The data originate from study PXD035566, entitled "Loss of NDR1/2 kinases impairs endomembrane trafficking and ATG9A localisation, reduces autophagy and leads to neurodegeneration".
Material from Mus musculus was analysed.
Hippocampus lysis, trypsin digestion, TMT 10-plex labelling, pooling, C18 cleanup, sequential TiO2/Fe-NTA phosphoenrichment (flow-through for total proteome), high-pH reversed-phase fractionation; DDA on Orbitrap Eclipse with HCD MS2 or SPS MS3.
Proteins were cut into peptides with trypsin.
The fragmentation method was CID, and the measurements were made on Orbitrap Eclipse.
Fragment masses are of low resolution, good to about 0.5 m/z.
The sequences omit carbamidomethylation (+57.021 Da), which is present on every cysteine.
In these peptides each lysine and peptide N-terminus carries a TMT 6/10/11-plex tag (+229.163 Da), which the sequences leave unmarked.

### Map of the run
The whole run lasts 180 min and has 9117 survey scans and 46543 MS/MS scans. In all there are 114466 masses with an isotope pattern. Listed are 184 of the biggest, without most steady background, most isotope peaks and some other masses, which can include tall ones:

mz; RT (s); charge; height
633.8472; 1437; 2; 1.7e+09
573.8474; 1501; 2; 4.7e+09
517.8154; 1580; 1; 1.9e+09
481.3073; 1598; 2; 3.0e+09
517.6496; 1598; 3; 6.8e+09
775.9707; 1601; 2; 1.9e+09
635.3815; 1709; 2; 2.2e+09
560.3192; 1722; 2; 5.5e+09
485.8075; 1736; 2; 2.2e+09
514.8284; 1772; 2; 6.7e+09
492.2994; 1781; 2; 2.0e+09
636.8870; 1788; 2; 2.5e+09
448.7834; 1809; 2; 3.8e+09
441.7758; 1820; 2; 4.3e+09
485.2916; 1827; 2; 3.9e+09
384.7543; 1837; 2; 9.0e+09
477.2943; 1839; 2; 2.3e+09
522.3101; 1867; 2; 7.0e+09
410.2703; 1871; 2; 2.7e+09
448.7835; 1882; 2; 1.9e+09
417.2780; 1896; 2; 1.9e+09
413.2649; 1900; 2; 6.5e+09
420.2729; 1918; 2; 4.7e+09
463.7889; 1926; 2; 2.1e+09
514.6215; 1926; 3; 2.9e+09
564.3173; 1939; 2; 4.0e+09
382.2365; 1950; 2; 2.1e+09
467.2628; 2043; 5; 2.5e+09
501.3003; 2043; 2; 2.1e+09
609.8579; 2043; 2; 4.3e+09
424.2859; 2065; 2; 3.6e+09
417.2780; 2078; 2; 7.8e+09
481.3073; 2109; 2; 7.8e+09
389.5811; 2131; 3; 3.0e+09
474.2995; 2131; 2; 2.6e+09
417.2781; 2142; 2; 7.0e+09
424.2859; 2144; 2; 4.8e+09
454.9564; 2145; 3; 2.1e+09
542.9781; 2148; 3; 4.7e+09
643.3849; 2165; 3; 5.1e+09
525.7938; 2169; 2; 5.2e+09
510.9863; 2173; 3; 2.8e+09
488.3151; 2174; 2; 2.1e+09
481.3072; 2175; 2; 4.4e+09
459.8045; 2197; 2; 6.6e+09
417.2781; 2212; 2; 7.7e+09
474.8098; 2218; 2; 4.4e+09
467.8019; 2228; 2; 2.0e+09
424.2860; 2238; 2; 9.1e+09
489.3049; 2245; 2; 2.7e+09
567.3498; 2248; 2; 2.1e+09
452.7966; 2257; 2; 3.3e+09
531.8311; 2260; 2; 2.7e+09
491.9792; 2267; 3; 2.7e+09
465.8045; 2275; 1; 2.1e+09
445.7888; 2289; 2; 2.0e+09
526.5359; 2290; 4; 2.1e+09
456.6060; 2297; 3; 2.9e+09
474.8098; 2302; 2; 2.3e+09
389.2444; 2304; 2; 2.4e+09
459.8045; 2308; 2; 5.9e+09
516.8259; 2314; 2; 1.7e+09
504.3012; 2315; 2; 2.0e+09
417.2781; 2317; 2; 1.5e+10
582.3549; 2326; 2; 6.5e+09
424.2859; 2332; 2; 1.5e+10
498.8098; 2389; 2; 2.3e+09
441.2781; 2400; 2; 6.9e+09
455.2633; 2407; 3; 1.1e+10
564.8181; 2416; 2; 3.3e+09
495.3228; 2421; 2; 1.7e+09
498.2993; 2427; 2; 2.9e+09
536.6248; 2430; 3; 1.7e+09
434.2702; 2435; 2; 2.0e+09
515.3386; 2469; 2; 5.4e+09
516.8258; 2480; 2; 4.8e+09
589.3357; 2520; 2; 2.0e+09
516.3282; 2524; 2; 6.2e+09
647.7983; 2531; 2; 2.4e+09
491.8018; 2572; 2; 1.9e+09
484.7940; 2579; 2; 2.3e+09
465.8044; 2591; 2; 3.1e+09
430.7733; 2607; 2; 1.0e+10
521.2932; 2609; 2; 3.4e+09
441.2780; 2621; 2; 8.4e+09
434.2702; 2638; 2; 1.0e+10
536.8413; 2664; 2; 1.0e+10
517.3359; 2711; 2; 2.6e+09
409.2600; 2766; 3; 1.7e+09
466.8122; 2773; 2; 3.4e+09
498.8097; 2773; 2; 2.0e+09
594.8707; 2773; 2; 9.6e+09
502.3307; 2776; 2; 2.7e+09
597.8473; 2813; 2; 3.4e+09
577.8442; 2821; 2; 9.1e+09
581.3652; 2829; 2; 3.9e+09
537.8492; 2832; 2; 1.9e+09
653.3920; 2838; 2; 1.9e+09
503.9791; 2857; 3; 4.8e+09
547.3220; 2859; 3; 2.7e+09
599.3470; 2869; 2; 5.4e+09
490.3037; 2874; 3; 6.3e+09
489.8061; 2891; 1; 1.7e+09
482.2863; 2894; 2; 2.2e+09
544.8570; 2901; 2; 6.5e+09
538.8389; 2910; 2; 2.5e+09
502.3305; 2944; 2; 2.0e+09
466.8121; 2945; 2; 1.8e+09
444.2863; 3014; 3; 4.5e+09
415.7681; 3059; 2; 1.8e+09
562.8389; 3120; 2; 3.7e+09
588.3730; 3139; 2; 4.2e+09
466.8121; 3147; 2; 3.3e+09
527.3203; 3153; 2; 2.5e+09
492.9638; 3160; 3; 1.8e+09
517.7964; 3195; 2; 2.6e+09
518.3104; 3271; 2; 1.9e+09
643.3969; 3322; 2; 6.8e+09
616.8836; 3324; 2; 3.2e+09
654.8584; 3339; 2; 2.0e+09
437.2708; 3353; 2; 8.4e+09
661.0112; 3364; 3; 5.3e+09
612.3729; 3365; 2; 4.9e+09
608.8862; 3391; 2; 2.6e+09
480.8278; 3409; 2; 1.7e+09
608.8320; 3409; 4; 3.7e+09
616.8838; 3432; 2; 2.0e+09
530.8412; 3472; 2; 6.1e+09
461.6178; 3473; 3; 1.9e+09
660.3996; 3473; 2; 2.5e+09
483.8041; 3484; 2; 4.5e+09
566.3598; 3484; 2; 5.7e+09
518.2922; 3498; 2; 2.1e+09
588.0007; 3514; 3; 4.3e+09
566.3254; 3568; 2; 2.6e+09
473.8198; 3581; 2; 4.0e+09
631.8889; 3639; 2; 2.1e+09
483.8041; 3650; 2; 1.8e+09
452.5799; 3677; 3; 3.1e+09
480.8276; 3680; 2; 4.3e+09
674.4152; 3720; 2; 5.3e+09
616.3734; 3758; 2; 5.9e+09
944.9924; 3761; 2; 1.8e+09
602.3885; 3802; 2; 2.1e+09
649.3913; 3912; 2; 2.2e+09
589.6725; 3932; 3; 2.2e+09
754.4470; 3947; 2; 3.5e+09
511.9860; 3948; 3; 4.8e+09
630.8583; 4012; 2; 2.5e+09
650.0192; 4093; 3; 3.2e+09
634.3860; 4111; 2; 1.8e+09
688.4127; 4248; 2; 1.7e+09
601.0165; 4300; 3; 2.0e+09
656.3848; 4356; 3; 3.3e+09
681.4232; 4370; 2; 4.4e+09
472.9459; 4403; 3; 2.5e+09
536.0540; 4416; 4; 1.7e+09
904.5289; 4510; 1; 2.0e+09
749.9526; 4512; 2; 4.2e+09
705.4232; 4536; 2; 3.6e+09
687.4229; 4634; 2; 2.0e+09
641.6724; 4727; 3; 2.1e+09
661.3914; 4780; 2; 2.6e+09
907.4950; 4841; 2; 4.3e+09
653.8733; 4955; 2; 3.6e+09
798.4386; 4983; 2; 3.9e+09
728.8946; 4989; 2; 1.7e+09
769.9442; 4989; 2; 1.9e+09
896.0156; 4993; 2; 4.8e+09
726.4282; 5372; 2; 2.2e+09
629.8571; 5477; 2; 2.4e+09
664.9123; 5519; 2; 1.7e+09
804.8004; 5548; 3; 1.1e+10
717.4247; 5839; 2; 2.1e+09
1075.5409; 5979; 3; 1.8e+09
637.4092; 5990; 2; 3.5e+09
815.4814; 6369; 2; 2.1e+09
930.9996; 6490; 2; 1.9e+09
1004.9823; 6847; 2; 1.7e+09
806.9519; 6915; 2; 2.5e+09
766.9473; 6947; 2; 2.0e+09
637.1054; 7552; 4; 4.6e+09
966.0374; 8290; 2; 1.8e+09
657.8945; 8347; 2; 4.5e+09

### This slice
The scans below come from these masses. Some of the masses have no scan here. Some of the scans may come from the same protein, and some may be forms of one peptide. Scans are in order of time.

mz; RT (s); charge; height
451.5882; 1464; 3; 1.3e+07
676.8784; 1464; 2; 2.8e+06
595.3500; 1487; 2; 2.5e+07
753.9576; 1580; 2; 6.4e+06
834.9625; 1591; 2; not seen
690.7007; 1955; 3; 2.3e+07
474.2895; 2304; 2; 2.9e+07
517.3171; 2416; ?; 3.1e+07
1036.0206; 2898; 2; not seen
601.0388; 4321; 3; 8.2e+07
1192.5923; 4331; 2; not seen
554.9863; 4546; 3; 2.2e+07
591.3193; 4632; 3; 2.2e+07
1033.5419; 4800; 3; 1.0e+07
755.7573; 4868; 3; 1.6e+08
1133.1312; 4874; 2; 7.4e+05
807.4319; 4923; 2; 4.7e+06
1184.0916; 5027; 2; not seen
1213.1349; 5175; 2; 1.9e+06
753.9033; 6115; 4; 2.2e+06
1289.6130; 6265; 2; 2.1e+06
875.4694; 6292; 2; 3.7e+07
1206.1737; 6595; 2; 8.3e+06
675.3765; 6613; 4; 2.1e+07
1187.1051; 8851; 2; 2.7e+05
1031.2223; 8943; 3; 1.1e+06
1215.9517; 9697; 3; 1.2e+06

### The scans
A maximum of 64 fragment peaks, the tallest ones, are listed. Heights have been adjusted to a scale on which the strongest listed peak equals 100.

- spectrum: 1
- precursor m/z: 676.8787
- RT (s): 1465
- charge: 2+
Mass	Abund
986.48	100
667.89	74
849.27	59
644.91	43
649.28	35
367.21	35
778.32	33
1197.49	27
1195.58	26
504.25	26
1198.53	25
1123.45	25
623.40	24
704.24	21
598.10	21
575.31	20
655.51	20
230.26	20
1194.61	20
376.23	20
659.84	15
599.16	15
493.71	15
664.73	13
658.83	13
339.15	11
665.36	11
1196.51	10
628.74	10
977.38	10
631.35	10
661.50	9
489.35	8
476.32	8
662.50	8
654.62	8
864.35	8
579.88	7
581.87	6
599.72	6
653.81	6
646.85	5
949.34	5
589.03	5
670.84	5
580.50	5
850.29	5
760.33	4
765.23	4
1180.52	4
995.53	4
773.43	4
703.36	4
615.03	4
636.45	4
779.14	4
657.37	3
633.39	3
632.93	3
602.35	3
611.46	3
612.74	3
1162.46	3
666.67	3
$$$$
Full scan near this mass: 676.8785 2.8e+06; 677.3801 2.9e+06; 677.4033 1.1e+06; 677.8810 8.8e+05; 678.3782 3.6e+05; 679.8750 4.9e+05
Assigned peaks: 376.23 [y1 +K] | 489.35 [y2 +L] | 649.28 [y3 +C] | 778.32 [y4 +E] | 849.27 [y5 +A] | 986.48 [y6 +H] | 493.71 [y6++] | 367.21 [b1 +H] | 504.25 [b2 +H] | 575.31 [b3 +A] | 704.24 [b4 +E] | 864.35 [b5 +C] | 977.38 [b6 +L] | 631.35 [y3-H2O] | 760.33 [y4-H2O] | 339.15 [a1] | 476.32 [a2] | 667.89 [parent-H2O++] | 779.14 [y4 13C] | 850.29 [y5 13C]
Rank 1: HHAECLK, probability 99%
From: Prickle-like protein 2 (Prickle2, Q80Y24)

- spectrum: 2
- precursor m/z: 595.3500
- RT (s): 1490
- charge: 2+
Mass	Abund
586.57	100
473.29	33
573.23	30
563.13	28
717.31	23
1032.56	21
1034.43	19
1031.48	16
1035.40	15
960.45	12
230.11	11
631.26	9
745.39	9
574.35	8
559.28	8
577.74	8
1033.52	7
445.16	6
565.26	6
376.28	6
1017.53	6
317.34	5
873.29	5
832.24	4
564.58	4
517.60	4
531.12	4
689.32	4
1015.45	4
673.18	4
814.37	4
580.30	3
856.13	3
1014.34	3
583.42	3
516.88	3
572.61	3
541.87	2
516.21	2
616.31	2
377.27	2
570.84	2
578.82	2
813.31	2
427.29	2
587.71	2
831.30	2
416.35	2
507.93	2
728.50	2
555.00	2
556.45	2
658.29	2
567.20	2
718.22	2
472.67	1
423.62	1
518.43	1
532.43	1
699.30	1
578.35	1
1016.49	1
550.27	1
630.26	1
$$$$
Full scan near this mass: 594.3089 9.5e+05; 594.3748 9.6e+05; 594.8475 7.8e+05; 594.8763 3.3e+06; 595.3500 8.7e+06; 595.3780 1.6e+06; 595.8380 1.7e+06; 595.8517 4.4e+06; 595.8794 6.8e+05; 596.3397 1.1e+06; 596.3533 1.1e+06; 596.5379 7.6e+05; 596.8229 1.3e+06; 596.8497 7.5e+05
Assigned peaks: 376.28 [y1 +K] | 473.29 [y2 +P] | 574.35 [y3 +T] | 631.26 [y4 +G] | 745.39 [y5 +N] | 445.16 [b2 +SQ] | 559.28 [b3 +N] | 616.31 [b4 +G] | 717.31 [b5 +T] | 814.37 [b6 +P] | 689.32 [a5] | 586.57 [parent-H2O++] | 718.22 [b5 13C]
Rank 1: SQNGTPK, probability 99%
From: Melanoma-associated antigen D1 (Maged1, Q9QYH6)

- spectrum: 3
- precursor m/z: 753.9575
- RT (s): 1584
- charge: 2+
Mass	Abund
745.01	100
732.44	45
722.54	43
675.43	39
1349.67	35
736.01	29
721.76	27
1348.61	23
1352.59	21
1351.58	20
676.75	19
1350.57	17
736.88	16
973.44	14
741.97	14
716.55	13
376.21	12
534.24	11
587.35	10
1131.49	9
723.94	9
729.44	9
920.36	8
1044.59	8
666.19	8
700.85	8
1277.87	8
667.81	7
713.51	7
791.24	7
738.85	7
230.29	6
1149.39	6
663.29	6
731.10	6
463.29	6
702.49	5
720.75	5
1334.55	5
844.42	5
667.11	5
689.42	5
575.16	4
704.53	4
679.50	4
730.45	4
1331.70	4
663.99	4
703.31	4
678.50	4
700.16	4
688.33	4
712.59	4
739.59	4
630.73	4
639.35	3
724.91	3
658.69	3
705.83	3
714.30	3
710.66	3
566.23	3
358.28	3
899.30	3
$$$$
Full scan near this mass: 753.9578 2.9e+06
Assigned peaks: 376.21 [y1 +K] | 463.29 [y2 +S] | 534.24 [y3 +A] | 663.29 [y4 +E] | 920.36 [y6 +EQ] | 587.35 [b1 +K] | 716.55 [b2 +E] | 844.42 [b3 +Q] | 973.44 [b4 +E] | 1044.59 [b5 +A] | 1131.49 [b6 +S] | 358.28 [y1-H2O] | 688.33 [a2] | 745.01 [parent-H2O++]
Rank 1: KEQEASK, probability 99%
From: Ankyrin-2 (Ank2, Q8C8R3)

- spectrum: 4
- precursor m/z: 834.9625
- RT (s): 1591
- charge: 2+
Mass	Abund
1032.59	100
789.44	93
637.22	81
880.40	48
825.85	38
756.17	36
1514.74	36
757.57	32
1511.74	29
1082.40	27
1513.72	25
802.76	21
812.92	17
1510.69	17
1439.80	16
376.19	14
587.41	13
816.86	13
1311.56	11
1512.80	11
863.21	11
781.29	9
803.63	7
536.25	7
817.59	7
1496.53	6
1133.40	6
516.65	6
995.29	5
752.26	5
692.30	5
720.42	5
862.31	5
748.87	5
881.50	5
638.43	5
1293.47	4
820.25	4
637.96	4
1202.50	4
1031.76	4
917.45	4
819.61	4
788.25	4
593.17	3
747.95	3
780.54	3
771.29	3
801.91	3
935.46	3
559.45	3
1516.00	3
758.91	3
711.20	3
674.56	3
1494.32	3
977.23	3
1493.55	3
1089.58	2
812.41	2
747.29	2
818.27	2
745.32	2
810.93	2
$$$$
Assigned peaks: 376.19 [y1 +K] | 536.25 [y2 +C] | 637.22 [y3 +T] | 752.26 [y4 +D] | 880.40 [y5 +Q] | 1082.40 [y7 +SD] | 587.41 [b1 +K] | 789.44 [b3 +SD] | 917.45 [b4 +Q] | 1032.59 [b5 +D] | 1293.47 [b7 +TC] | 862.31 [y5-H2O] | 559.45 [a1] | 825.85 [parent-H2O++] | 881.50 [y5 13C]
Rank 1: KSDQDTCK, probability 99%
From: Solute carrier family 12 member 2 (Slc12a2, P55012)

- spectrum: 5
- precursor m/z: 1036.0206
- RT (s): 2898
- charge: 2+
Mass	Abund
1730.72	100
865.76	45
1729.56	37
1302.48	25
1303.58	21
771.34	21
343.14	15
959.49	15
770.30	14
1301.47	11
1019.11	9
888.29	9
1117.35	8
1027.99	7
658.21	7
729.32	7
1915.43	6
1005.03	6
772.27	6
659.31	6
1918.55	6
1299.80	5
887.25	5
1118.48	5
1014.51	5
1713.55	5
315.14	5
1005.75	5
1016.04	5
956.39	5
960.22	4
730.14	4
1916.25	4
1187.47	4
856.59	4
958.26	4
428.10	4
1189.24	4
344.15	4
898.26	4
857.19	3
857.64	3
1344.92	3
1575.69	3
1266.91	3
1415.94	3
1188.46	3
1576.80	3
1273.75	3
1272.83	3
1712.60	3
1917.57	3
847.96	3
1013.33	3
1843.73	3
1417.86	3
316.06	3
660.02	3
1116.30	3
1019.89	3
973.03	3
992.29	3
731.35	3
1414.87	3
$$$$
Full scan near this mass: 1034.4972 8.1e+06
Assigned peaks: 658.21 [y7] | 729.32 [y8 +A] | 887.25 [y10 +SA] | 958.26 [y11 +A] | 1116.30 [y13 +SA] | 1187.47 [y14 +A] | 1301.47 [y15 +N] | 343.14 [b1 +L] | 770.30 [b6] | 315.14 [a1] | 1014.51 [a9] | 1188.46 [y14 13C]
Rank 1: LPGGTDNASAASAAGGSGPQR, probability 80%
From: Pentraxin (PTX) domain-containing protein (Nptxr, Q3UH69), if the peptide is right

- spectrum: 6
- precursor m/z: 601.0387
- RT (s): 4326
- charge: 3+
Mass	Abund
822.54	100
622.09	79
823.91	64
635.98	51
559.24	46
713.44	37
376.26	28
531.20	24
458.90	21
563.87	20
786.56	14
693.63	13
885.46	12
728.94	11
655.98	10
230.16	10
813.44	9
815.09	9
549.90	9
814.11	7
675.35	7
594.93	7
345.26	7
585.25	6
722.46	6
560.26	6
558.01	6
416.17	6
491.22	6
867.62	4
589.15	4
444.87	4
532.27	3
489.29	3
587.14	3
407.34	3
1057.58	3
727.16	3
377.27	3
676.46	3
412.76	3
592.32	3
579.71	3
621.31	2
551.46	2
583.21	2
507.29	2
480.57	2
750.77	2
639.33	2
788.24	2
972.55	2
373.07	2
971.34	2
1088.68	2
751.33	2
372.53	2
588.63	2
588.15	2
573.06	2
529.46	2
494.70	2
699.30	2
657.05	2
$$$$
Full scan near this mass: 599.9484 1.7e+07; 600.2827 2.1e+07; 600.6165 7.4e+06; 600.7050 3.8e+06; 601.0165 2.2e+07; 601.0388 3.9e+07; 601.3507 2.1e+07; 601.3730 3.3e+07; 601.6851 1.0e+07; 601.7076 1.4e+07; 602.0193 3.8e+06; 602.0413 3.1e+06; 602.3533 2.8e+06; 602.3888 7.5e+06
Assigned peaks: 376.26 [y1 +K] | 491.22 [y2 +D] | 675.35 [y4 +AI] | 885.46 [y6 +PL] | 622.09 [y7++ +K] | 728.94 [y9++ +VD] | 345.26 [b1 +D] | 559.24 [b3 +VD] | 458.90 [b4++ +K] | 507.29 [b5++ +P] | 563.87 [b6++ +L] | 655.98 [b8++ +AI] | 713.44 [b9++ +D] | 416.17 [a2] | 531.20 [a3] | 377.27 [y1 13C] | 560.26 [b3 13C] | 676.46 [y4 13C]
Rank 1: DVDKPLAIDK, probability 99%
From: Ankyrin-2 (Ank2, Q8C8R3)

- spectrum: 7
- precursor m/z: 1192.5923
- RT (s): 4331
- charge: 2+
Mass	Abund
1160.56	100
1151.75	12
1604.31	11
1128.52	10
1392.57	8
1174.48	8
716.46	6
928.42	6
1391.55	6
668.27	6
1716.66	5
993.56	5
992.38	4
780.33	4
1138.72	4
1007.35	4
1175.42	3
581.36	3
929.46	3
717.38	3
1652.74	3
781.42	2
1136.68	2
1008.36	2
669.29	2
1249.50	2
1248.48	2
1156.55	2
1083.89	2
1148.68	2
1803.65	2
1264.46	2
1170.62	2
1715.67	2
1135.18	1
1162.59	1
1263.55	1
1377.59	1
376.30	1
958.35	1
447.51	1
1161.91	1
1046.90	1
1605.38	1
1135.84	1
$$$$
Assigned peaks: 780.33 [y4] | 992.38 [y6 +PD] | 581.36 [b3 +TSY] | 668.27 [b4 +S] | 1007.35 [b8] | 1263.55 [b12] | 1391.55 [b13 +Q] | 669.29 [b4 13C] | 1008.36 [b8 13C]
Rank 1: TSYSPGGQGAGAQPDM[+15.9949]WAK at M+1, probability 55%; alternatively TSYSPGGQGAGAQPDMW[+15.9949]AK at M+1, probability 30%
Positional isomers that this scan does not fully resolve.
From: Prickle-like protein 2 (Prickle2, Q80Y24)

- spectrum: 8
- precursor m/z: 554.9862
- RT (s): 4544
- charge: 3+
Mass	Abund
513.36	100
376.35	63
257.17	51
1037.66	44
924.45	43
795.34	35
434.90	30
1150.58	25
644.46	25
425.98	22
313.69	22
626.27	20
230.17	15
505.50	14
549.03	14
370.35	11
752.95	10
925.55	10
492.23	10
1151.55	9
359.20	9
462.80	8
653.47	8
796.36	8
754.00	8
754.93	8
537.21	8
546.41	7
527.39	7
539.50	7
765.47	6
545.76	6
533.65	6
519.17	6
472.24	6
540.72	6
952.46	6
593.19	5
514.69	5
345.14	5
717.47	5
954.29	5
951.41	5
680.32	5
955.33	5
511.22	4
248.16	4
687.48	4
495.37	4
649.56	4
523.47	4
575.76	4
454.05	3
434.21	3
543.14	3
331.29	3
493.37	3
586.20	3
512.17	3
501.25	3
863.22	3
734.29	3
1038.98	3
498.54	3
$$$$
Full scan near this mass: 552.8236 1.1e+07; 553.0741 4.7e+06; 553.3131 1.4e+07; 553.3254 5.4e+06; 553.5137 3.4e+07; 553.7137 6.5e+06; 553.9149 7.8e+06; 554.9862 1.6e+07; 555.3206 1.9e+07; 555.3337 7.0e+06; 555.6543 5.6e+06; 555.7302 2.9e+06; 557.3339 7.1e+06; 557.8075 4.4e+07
Assigned peaks: 376.35 [y1 +K] | 513.36 [y2 +H] | 257.17 [y2++] | 626.27 [y3 +L] | 313.69 [y3++] | 370.35 [y4++ +L] | 434.90 [y5++ +E] | 680.32 [b4] | 795.34 [b5 +D] | 924.45 [b6 +E] | 462.80 [b6++] | 1037.66 [b7 +L] | 1150.58 [b8 +L] | 575.76 [b8++] | 644.46 [b9++ +H] | 359.20 [y1-NH3] | 495.37 [y2-H2O] | 425.98 [y5-H2O++] | 492.23 [b2 or y6++] | 549.03 [parent-H2O+++] | 796.36 [b5 13C] | 925.55 [b6 13C] | 1151.55 [b8 13C]
Rank 1: YVTSDELLHK, probability 99%
From: Prickle-like protein 2 (Prickle2, Q80Y24)

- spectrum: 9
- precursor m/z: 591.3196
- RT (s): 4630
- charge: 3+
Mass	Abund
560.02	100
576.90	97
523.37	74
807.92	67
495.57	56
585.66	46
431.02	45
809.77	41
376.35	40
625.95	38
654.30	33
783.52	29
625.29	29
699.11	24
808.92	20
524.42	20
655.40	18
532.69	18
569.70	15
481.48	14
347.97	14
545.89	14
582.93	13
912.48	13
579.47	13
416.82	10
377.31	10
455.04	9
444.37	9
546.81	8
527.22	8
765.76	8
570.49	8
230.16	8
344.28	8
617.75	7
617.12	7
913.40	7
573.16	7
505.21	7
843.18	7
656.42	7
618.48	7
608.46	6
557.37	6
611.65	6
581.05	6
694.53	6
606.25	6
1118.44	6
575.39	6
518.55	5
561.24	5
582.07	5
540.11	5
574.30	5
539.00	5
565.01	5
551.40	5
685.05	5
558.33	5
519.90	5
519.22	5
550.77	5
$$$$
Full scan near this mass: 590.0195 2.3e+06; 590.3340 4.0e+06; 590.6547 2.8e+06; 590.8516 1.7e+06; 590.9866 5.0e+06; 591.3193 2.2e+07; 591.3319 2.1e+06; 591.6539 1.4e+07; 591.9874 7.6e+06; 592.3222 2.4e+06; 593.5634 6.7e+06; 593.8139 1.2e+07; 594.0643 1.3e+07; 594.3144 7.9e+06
Assigned peaks: 376.35 [y1 +K] | 523.37 [y2 +F] | 654.30 [y3 +M] | 783.52 [y4 +E] | 912.48 [y5 +E] | 569.70 [y7++ +PE] | 431.02 [b5++] | 495.57 [b6++ +E] | 560.02 [b7++ +E] | 625.29 [b8++ +M] | 699.11 [b9++ +F] | 550.77 [b7-H2O++] | 585.66 [parent-H2O+++] | 377.31 [y1 13C] | 524.42 [y2 13C] | 655.40 [y3 13C] | 913.40 [y5 13C]
Rank 1: RFTPEEEMFK, probability 99%
From: Ankyrin-2 (Ank2, Q8C8R3)

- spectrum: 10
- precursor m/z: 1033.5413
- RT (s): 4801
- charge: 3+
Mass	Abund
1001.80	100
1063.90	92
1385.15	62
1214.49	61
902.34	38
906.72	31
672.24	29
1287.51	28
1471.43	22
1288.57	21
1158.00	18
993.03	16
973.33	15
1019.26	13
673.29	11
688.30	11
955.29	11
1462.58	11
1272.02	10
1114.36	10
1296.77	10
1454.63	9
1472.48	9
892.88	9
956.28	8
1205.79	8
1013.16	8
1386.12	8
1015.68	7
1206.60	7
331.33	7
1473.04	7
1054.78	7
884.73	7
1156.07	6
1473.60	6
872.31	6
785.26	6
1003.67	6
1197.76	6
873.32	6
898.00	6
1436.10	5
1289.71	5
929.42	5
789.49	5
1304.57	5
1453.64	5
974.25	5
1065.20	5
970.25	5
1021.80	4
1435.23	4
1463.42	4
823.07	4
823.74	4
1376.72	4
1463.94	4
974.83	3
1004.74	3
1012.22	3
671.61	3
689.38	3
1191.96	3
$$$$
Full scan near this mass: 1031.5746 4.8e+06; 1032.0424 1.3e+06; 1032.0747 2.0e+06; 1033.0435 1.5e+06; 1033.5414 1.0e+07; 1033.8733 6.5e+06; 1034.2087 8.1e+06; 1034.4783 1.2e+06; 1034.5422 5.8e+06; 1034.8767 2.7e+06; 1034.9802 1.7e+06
Assigned peaks: 688.30 [y6] | 1287.51 [y11] | 823.07 [y12++ +K] | 902.34 [y14++ +GT] | 1063.90 [y17++ +PPE] | 1114.36 [y18++ +T] | 1158.00 [y19++ +S] | 1214.49 [y20++ +I] | 1272.02 [y21++ +D] | 1385.15 [y23++ +PE] | 672.24 [b4] | 785.26 [b5 +I] | 872.31 [b6 +S] | 973.33 [b7 +T] | 1454.63 [b12] | 906.72 [b13++ +K] | 1462.58 [b23++] | 892.88 [y14-H2O++] | 1453.64 [b23-H2O++] | 955.29 [b14++ or b7-H2O] | 673.29 [b4 13C] | 689.38 [y6 13C] | 974.25 [b7 13C] | 1288.57 [y11 13C]
Rank 1: TPEDISTPPEGTKPCLQTPVTSER, probability 99%
From: Ankyrin-2 (Ank2, Q8C8R3)

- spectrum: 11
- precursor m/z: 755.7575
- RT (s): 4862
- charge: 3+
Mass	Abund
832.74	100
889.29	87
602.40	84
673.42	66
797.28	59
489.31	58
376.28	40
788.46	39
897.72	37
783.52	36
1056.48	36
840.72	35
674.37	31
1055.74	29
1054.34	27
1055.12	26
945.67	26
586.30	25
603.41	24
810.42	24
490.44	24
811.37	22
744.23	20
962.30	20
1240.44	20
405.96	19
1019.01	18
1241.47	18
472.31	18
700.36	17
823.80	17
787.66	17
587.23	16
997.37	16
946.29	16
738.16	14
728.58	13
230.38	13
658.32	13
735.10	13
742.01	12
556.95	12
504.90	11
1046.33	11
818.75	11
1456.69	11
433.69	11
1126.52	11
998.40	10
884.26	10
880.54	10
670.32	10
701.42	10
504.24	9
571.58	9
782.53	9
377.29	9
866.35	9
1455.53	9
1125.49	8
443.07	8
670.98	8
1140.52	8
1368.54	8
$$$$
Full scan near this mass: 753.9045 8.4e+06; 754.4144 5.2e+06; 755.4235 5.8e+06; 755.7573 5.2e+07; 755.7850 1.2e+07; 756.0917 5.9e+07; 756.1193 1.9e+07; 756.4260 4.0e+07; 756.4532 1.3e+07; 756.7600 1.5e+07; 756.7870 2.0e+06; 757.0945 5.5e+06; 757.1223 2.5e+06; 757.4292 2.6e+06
Assigned peaks: 376.28 [y1 +K] | 489.31 [y2 +L] | 602.40 [y3 +L] | 673.42 [y4 +A] | 810.42 [y5 +H] | 405.96 [y5++] | 1140.52 [y8 +DQS] | 735.10 [y11++ +SLQ] | 840.72 [y13++ +PN] | 962.30 [y15++ +EN] | 586.30 [b3 +IEN] | 997.37 [b7] | 1125.49 [b8 +Q] | 1368.54 [b10 +DQ] | 728.58 [b11++ +S] | 832.74 [b13++ +HA] | 889.29 [b14++ +L] | 945.67 [b15++ +L] | 866.35 [b6-H2O] | 472.31 [b2 or y2-NH3] | 797.28 [b12++ or b5] | 880.54 [y6-NH3 or b14-NH3++] | 897.72 [y14++ or y6] | 377.29 [y1 13C] | 490.44 [y2 13C] | 603.41 [y3 13C] | 674.37 [y4 13C] | 998.40 [b7 13C]
Rank 1: IENPNSLQDQSHALLK, probability 99%
From: Ankyrin-2 (Ank2, Q8C8R3)

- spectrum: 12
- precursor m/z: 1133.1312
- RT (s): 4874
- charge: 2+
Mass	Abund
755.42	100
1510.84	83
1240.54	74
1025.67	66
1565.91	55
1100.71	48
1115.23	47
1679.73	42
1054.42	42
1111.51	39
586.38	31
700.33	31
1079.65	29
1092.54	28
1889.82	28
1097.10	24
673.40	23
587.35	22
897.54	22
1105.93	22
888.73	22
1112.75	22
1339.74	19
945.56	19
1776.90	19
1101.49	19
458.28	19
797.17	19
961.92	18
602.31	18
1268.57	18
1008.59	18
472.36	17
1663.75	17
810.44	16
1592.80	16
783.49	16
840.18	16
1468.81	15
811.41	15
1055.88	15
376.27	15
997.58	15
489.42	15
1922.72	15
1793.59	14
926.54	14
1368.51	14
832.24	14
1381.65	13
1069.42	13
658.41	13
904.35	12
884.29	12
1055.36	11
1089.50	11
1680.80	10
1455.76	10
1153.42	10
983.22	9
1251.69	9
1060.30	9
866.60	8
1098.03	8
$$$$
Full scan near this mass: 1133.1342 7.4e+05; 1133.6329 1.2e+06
The same neutral mass as scan 11, in a different charge state and at about the same time. Recurring here: scan 11's b10, b15++, y1, y2, y3, y4, y5 and y15++.
Assigned peaks: 376.27 [y1 +K] | 489.42 [y2 +L] | 602.31 [y3 +L] | 673.40 [y4 +A] | 810.44 [y5 +H] | 897.54 [y6 +S] | 1025.67 [y7 +Q] | 1268.57 [y9 +QD] | 1381.65 [y10 +L] | 1468.81 [y11 +S] | 1679.73 [y13 +PN] | 1922.72 [y15 +EN] | 961.92 [y15++] | 586.38 [b3 +IEN] | 884.29 [b6 +PNS] | 997.58 [b7 +L] | 1240.54 [b9 +QD] | 1368.51 [b10 +Q] | 1455.76 [b11 +S] | 1592.80 [b12 +H] | 1663.75 [b13 +A] | 1776.90 [b14 +L] | 1889.82 [b15 +L] | 945.56 [b15++] | 1008.59 [y7-NH3] | 1251.69 [y9-NH3] | 866.60 [b6-H2O] | 472.36 [b2 or y2-NH3] | 797.17 [b5 or b12++] | 1680.80 [y13 13C]
Rank 1: IENPNSLQDQSHALLK, probability 99%
From: Ankyrin-2 (Ank2, Q8C8R3)

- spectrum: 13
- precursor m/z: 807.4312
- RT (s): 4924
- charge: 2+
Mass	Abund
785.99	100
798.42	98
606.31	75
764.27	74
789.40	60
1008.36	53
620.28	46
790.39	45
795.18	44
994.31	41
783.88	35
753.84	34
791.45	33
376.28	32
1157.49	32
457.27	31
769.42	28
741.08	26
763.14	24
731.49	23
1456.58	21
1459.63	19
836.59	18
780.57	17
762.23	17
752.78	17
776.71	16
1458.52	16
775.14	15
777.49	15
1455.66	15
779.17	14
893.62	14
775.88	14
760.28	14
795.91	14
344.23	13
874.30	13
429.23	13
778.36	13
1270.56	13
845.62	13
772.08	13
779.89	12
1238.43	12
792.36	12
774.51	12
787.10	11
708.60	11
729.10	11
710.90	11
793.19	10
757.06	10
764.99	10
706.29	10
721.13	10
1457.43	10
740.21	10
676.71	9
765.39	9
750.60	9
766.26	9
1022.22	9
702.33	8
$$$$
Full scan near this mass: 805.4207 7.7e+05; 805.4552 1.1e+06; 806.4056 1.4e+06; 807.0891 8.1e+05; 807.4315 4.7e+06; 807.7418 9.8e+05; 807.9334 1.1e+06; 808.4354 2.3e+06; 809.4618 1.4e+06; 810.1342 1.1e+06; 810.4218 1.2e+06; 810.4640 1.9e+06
Assigned peaks: 376.28 [y1 +K] | 606.31 [y3 +TE] | 994.31 [y6 +WSD] | 1157.49 [y7 +Y] | 1270.56 [y8 +L] | 344.23 [b1 +N] | 457.27 [b2 +L] | 620.28 [b3 +Y] | 1008.36 [b6 +WSD] | 1238.43 [b8 +TE] | 429.23 [a2] | 798.42 [parent-H2O++]
Rank 1: NLYWSDTEK, probability 99%
From: Low-density lipoprotein receptor-related protein 1B (Lrp1b, Q9JI18)

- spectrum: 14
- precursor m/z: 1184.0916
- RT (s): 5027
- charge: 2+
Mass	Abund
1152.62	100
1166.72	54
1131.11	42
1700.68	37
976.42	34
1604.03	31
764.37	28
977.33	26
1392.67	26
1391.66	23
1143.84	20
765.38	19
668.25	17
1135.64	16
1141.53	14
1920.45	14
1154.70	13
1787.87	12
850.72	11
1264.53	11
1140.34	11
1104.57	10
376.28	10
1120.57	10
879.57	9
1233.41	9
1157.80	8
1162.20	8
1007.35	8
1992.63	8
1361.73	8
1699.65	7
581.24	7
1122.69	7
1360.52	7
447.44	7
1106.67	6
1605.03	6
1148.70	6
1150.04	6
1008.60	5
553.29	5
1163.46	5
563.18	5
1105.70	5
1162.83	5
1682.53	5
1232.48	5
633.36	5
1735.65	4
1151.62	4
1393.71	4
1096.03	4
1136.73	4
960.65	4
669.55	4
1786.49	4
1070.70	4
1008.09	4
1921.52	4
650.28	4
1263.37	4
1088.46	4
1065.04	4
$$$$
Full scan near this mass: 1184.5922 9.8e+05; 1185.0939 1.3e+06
Assigned peaks: 376.28 [y1 +K] | 447.44 [y2 +A] | 633.36 [y3 +W] | 764.37 [y4 +M] | 976.42 [y6 +PD] | 1104.57 [y7 +Q] | 1232.48 [y9 +GA] | 1360.52 [y11 +GA] | 1699.65 [y15] | 850.72 [y15++] | 581.24 [b3 +TSY] | 668.25 [b4 +S] | 1007.35 [b8] | 1135.64 [b10 +GA] | 1391.66 [b13 +GAQ] | 1604.03 [b15 +PD] | 563.18 [b3-H2O] | 650.28 [b4-H2O] | 553.29 [a3] | 879.57 [y5 or b7] | 977.33 [y6 13C] | 1105.70 [y7 13C] | 1136.73 [b10 13C] | 1605.03 [b15 13C]
Rank 1: TSYSPGGQGAGAQPDMWAK, probability 99%
From: Prickle-like protein 2 (Prickle2, Q80Y24)

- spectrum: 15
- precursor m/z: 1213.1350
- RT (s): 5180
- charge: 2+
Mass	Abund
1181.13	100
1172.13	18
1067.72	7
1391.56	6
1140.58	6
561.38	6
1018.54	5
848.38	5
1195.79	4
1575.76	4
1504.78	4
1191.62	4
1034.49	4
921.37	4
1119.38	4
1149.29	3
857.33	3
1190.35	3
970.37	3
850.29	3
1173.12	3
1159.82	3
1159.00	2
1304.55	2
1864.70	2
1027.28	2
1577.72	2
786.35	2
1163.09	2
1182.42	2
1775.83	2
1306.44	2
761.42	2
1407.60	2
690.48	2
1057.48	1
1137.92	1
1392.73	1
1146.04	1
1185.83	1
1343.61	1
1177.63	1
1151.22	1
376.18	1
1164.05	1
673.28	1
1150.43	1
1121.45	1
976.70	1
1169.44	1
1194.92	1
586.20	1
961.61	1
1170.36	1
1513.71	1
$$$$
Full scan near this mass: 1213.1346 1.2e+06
Assigned peaks: 376.18 [y1 +K] | 561.38 [y4 +GGA] | 761.42 [y6 +AE] | 848.38 [y7 +S] | 1018.54 [y9 +GL] | 1119.38 [y10 +T] | 1304.55 [y12 +NA] | 1391.56 [y13 +S] | 1504.78 [y14 +L] | 1575.76 [y15 +A] | 1775.83 [y17 +SL] | 850.29 [b6] | 921.37 [b7 +A] | 1034.49 [b8 +L] | 1306.44 [b11 +SNA] | 1407.60 [b12 +T] | 1577.72 [b14 +GL] | 1864.70 [b17 +SAE] | 1392.73 [y13 13C]
Rank 1: GSM[+15.9949]ESLALSNATGLSAEGGAK, probability 99%
From: Prickle-like protein 2 (Prickle2, Q80Y24)

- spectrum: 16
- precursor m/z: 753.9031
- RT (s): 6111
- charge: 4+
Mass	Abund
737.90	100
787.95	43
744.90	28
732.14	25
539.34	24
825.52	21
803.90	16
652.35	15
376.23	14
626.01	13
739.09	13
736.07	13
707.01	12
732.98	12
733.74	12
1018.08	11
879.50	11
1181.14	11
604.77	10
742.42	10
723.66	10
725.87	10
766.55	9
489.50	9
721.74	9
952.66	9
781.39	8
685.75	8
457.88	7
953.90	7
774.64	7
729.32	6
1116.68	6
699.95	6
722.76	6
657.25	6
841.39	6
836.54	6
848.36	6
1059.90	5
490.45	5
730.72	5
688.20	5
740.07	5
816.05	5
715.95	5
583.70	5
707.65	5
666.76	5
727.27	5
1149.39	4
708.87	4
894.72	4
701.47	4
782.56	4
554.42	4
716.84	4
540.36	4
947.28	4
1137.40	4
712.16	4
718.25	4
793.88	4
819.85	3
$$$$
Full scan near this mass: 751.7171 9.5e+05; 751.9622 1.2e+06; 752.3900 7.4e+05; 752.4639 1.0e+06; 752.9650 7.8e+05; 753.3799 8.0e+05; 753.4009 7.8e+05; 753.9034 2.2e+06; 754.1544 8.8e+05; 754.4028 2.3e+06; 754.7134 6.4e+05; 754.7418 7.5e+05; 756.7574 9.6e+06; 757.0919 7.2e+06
Assigned peaks: 376.23 [y1 +K] | 539.34 [y2 +Y] | 652.35 [y3 +L] | 781.39 [y4 +E] | 1018.08 [y14++] | 879.50 [y17+++ +KED] | 626.01 [b11+++] | 707.01 [b13+++ +NE] | 1116.68 [b14++ +L] | 744.90 [b14+++] | 1181.14 [b15++ +E] | 787.95 [b15+++] | 825.52 [b16+++ +L] | 540.36 [y2 13C] | 782.56 [y4 13C]
Rank 1: M[+15.9949]KEDEPWRITDNELELYK, probability 99%
From: Solute carrier family 12 member 2 (Slc12a2, P55012)

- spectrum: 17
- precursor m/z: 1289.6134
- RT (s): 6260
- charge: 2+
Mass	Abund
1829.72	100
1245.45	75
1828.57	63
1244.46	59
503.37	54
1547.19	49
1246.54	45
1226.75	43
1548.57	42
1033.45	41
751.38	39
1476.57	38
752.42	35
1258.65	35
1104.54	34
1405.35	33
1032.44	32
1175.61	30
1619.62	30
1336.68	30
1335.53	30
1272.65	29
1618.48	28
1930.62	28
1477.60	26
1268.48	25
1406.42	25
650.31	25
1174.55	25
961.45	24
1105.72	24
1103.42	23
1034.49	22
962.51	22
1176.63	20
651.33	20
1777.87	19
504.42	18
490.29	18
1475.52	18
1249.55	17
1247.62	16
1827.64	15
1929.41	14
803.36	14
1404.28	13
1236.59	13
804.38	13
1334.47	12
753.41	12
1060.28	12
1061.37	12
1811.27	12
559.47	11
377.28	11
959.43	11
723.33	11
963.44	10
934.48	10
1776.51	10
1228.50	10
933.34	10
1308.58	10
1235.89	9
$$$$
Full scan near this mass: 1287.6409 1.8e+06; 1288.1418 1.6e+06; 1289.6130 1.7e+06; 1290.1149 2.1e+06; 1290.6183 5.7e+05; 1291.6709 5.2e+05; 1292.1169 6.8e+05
Assigned peaks: 503.37 [y5] | 803.36 [y8 +QGD] | 1060.28 [y11 +GAE] | 1244.46 [y13 +PS] | 1475.52 [y15 +AC] | 1827.64 [y19] | 377.28 [b1 +F] | 490.29 [b2 +L] | 650.31 [b3 +C] | 751.38 [b4 +T] | 961.45 [b6 +PL] | 1032.44 [b7 +A] | 1103.42 [b8 +A] | 1174.55 [b9 +A] | 1334.47 [b10 +C] | 723.33 [a4] | 504.42 [y5 13C]
Rank 1: FLCTPLAAACPSGAEQGDAAGER, probability 99%
From: Pentraxin (PTX) domain-containing protein (Nptxr, Q3UH69)

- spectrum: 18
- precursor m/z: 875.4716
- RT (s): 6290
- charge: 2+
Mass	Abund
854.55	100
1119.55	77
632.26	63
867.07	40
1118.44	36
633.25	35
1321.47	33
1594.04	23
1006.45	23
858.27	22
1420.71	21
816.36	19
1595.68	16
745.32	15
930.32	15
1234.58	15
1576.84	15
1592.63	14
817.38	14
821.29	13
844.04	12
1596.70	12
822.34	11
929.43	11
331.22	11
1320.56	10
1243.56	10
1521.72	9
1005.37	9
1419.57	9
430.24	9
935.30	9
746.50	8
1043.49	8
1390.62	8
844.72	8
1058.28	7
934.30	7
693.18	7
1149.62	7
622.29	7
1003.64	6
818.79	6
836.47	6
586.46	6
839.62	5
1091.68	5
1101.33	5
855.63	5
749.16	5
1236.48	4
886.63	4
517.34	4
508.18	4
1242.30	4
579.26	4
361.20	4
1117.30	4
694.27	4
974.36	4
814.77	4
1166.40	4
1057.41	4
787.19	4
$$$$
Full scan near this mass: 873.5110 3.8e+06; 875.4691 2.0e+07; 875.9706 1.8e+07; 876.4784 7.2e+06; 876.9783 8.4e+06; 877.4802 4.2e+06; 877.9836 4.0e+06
Assigned peaks: 361.20 [y3 +GER] | 508.18 [y4 +F] | 579.26 [y5 +A] | 693.18 [y6 +N] | 821.29 [y7 +Q] | 934.30 [y8 +L] | 1005.37 [y9 +A] | 1118.44 [y10 +L] | 1320.56 [y12 +SD] | 1419.57 [y13 +V] | 331.22 [b1 +T] | 430.24 [b2 +V] | 517.34 [b3 +S] | 632.26 [b4 +D] | 745.32 [b5 +L] | 816.36 [b6 +A] | 929.43 [b7 +L] | 1057.41 [b8 +Q] | 633.25 [b4 13C] | 694.27 [y6 13C] | 746.50 [b5 13C]
Rank 1: TVSDLALQNAFGER, probability 99%
From: Prickle-like protein 2 (Prickle2, Q80Y24)

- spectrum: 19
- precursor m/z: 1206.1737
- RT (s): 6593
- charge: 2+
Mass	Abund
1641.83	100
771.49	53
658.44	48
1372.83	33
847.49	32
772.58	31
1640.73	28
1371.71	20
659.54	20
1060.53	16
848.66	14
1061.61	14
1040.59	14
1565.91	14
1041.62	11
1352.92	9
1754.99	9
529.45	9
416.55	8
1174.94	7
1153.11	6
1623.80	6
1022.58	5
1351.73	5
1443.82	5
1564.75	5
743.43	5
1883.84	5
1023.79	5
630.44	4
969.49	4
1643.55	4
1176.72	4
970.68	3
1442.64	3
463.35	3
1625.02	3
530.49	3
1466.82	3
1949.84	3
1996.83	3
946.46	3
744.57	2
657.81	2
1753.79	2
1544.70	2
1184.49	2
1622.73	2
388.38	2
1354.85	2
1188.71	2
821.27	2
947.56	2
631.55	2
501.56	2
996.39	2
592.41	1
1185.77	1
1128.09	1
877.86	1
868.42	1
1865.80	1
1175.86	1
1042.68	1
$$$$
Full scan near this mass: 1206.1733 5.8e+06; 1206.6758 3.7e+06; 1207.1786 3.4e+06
Assigned peaks: 463.35 [y2 +SK] | 592.41 [y3 +E] | 847.49 [y6 +PSA] | 946.46 [y7 +V] | 1060.53 [y8 +N] | 1371.71 [y11 +PVD] | 1442.64 [y12 +A] | 1640.73 [y14 +PT] | 529.45 [b3 +SVI] | 658.44 [b4 +E] | 771.49 [b5 +I] | 969.49 [b7 +PT] | 1040.59 [b8 +A] | 1351.73 [b11 +PVD] | 1564.75 [b13 +NV] | 1622.73 [y14-H2O] | 1623.80 [y14-NH3] | 1022.58 [b8-H2O] | 388.38 [a2] | 630.44 [a4] | 743.43 [a5] | 530.49 [b3 13C] | 659.54 [b4 13C] | 772.58 [b5 13C] | 848.66 [y6 13C] | 947.56 [y7 13C] | 1041.62 [b8 13C]
Rank 1: SVIEIPTAPVDNVPSAESK, probability 99%
From: Ankyrin-2 (Ank2, Q8C8R3)

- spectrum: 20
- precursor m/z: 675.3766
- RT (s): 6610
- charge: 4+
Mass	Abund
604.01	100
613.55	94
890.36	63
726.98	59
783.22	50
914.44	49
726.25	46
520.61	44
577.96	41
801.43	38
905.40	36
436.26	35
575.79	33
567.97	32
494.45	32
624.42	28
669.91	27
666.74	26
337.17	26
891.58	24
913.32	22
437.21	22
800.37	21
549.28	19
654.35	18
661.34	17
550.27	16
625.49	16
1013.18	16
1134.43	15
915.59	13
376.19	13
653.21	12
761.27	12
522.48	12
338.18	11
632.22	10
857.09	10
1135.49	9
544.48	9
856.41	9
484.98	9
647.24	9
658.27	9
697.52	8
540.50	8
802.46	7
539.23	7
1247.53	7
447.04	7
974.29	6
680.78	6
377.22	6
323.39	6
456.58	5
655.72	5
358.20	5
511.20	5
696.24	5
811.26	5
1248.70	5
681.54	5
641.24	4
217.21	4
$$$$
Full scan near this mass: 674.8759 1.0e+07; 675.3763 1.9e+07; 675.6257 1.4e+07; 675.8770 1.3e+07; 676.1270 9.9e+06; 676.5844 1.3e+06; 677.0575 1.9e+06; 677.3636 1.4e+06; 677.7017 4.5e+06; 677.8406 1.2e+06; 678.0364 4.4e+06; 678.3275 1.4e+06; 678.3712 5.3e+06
Assigned peaks: 376.19 [y1 +K] | 323.39 [y3++ +IR] | 456.58 [y5++ +HE] | 520.61 [y6++ +Q] | 577.96 [y7++ +D] | 613.55 [y8++ +A] | 669.91 [y9++ +L] | 447.04 [y9+++] | 726.25 [y10++ +I] | 484.98 [y10+++] | 783.22 [y11++ +L] | 522.48 [y11+++] | 856.41 [y12++ +F] | 905.40 [y13++ +P] | 604.01 [y13+++] | 632.22 [b4] | 761.27 [b5 +E] | 890.36 [b6 +E] | 494.45 [b7++ +P] | 1134.43 [b8 +F] | 567.97 [b8++] | 1247.53 [b9 +L] | 624.42 [b9++] | 680.78 [b10++ +I] | 358.20 [y1-H2O] | 1135.49 [b8 13C] | 1248.70 [b9 13C]
Rank 1: SLSDEEPFLILADQHEIRK, probability 99%
From: Low-density lipoprotein receptor-related protein 1B (Lrp1b, Q9JI18)

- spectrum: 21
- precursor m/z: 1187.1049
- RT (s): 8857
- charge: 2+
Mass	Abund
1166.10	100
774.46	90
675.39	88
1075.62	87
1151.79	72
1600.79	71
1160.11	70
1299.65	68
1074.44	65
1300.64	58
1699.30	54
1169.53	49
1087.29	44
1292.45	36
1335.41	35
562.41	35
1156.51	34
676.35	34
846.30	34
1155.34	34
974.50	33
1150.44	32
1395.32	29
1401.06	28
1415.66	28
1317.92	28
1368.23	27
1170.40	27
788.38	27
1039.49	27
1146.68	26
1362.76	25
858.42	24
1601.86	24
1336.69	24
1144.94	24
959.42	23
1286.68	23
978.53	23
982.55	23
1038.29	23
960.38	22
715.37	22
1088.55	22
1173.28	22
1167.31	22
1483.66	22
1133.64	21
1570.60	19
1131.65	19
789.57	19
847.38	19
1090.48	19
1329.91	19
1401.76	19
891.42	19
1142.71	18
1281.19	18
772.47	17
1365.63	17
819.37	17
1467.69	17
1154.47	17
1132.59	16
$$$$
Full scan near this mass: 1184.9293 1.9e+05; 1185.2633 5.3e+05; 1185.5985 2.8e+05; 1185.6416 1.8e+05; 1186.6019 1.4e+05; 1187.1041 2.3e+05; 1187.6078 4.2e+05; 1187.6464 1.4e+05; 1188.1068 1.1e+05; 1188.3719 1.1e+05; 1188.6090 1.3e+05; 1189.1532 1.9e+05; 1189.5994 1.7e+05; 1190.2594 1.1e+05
Assigned peaks: 675.39 [y4] | 891.42 [y6 +SE] | 1299.65 [y9 +NFF] | 715.37 [b4] | 846.30 [b5 +M] | 959.42 [b6 +I] | 1074.44 [b7 +D] | 676.35 [y4 13C] | 847.38 [b5 13C] | 1300.64 [y9 13C]
Rank 1: EELNMIDNFFSEPTTK, probability 90%
From: Nuclear receptor coactivator 7 (Ncoa7, Q6DFV7)

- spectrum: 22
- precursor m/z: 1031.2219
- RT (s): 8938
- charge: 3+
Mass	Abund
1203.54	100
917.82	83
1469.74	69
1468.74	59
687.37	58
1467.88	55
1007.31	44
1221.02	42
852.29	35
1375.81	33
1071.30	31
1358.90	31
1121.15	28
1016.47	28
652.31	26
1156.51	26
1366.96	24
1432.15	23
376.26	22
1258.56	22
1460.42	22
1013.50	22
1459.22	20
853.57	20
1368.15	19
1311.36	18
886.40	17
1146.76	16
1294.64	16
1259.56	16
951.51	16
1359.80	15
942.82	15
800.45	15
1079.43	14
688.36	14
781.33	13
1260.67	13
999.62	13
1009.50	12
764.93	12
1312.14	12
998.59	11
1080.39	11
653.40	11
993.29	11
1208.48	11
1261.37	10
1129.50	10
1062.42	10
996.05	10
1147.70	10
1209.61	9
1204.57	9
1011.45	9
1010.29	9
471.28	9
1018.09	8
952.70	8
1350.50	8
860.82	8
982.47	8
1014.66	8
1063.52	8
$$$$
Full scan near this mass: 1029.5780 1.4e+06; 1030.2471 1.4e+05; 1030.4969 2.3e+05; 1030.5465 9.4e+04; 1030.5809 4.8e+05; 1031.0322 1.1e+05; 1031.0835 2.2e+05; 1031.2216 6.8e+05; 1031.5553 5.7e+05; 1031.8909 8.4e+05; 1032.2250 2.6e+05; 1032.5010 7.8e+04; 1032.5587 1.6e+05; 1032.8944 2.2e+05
Assigned peaks: 376.26 [y1 +K] | 652.31 [y3 +FE] | 781.33 [y4 +E] | 852.29 [y5 +A] | 951.51 [y6 +V] | 1079.43 [y7 +Q] | 1208.48 [y8 +E] | 917.82 [y13++] | 982.47 [y14++ +E] | 1146.76 [y17++ +SEL] | 1203.54 [y18++ +I] | 1311.36 [y20++ +TD] | 471.28 [b2 +LQ] | 687.37 [b4 +TD] | 800.45 [b5 +I] | 1016.47 [b7 +SE] | 1129.50 [b8 +L] | 1258.56 [b9 +E] | 886.40 [b13++] | 1007.31 [b15++ +LE] | 1071.30 [b16++ +Q] | 1156.51 [b18++ +VA] | 1221.02 [b19++ +E] | 1294.64 [b20++ +F] | 1358.90 [b21++ +E] | 764.93 [b11++ or y17+++] | 653.40 [y3 13C] | 688.36 [b4 13C] | 952.70 [y6 13C] | 1080.39 [y7 13C] | 1209.61 [y8 13C] | 1259.56 [b9 13C]
Rank 1: LQTDISELENRELLEQVAEFEK, probability 99%
From: Leucine zipper transcription factor-like protein 1 (Lztfl1, Q9JHQ5)

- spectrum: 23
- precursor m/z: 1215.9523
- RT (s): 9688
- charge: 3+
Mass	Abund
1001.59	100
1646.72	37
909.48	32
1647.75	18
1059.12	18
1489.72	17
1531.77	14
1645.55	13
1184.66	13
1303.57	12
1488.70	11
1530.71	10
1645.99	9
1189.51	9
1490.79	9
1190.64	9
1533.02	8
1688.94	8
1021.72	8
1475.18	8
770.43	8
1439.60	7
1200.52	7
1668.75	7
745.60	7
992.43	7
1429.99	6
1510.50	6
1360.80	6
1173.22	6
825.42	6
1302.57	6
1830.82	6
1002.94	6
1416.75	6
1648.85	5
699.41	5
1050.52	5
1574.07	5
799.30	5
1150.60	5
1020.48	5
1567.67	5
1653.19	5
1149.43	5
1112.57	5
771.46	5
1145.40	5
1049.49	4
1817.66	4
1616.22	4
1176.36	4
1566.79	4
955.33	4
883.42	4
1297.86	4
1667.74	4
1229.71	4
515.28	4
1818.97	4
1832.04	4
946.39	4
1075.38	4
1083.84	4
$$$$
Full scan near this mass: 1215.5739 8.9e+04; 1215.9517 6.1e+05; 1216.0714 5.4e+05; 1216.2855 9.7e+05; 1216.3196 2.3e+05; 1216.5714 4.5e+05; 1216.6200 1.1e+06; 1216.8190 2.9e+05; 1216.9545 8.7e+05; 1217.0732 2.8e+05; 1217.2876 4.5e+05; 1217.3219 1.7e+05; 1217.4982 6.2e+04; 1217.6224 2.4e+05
Assigned peaks: 699.41 [y7] | 770.43 [y8 +A] | 883.42 [y9 +L] | 1020.48 [y10 +H] | 1149.43 [y11 +E] | 1488.70 [y14 +PLE] | 799.30 [b5] | 946.39 [b6 +F] | 1189.51 [b8 +QD] | 1302.57 [b9 +I] | 1530.71 [b11 +LD] | 1184.66 [b19++] | 1049.49 [y20-H2O++] | 771.46 [y8 13C] | 1190.64 [b8 13C]
Rank 1: ALEQQFQDILDDPSPACPLEEHLAALTAAPR, probability 90%
From: Palmitoyl thioesterase CPT1C (Cpt1c, Q8BGD5)

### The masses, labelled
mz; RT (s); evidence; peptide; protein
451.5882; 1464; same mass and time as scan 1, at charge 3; HHAECLK; Prickle2
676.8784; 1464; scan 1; HHAECLK; Prickle2
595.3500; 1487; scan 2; SQNGTPK; Maged1
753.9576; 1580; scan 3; KEQEASK; Ank2
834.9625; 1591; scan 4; KSDQDTCK; Slc12a2
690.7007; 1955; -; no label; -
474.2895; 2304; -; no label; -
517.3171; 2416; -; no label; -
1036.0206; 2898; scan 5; LPGGTDNASAASAAGGSGPQR (uncertain); Nptxr, if the peptide is right
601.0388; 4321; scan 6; DVDKPLAIDK; Ank2
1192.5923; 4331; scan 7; TSYSPGGQGAGAQPDM[+15.9949]WAK at M+1 (site uncertain); Prickle2
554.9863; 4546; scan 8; YVTSDELLHK; Prickle2
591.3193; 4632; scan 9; RFTPEEEMFK; Ank2
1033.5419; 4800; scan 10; TPEDISTPPEGTKPCLQTPVTSER; Ank2
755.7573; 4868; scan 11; IENPNSLQDQSHALLK; Ank2
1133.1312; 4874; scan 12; IENPNSLQDQSHALLK; Ank2
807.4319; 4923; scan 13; NLYWSDTEK; Lrp1b
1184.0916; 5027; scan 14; TSYSPGGQGAGAQPDMWAK; Prickle2
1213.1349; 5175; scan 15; GSM[+15.9949]ESLALSNATGLSAEGGAK; Prickle2
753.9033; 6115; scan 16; M[+15.9949]KEDEPWRITDNELELYK; Slc12a2
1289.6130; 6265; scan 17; FLCTPLAAACPSGAEQGDAAGER; Nptxr
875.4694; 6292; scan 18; TVSDLALQNAFGER; Prickle2
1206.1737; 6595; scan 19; SVIEIPTAPVDNVPSAESK; Ank2
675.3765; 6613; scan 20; SLSDEEPFLILADQHEIRK; Lrp1b
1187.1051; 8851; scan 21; EELNMIDNFFSEPTTK; Ncoa7
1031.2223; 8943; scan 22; LQTDISELENRELLEQVAEFEK; Lztfl1
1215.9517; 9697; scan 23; ALEQQFQDILDDPSPACPLEEHLAALTAAPR; Cpt1c

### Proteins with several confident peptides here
- Scans 1, 7, 8, 14, 15 and 18: 5 peptides of Prickle-like protein 2 (Prickle2, Q80Y24). These scans cover residues 186-192, 426-444, 543-563, 752-765 and 804-813 of its 845 residues.
- Scans 3, 6, 9, 10, 11, 12 and 19: 6 peptides of Ankyrin-2 (Ank2, Q8C8R3). These scans cover residues 2540-2549, 2760-2769, 3236-3254, 3556-3571, 3646-3652 and 3739-3762 of its 3898 residues.
- Scans 4 and 16: 2 peptides of Solute carrier family 12 member 2 (Slc12a2, P55012). These scans cover residues 952-959 and 1119-1136 of its 1205 residues.
- Scans 13 and 20: 2 peptides of Low-density lipoprotein receptor-related protein 1B (Lrp1b, Q9JI18). These scans cover residues 3009-3027 and 3100-3108 of its 4599 residues.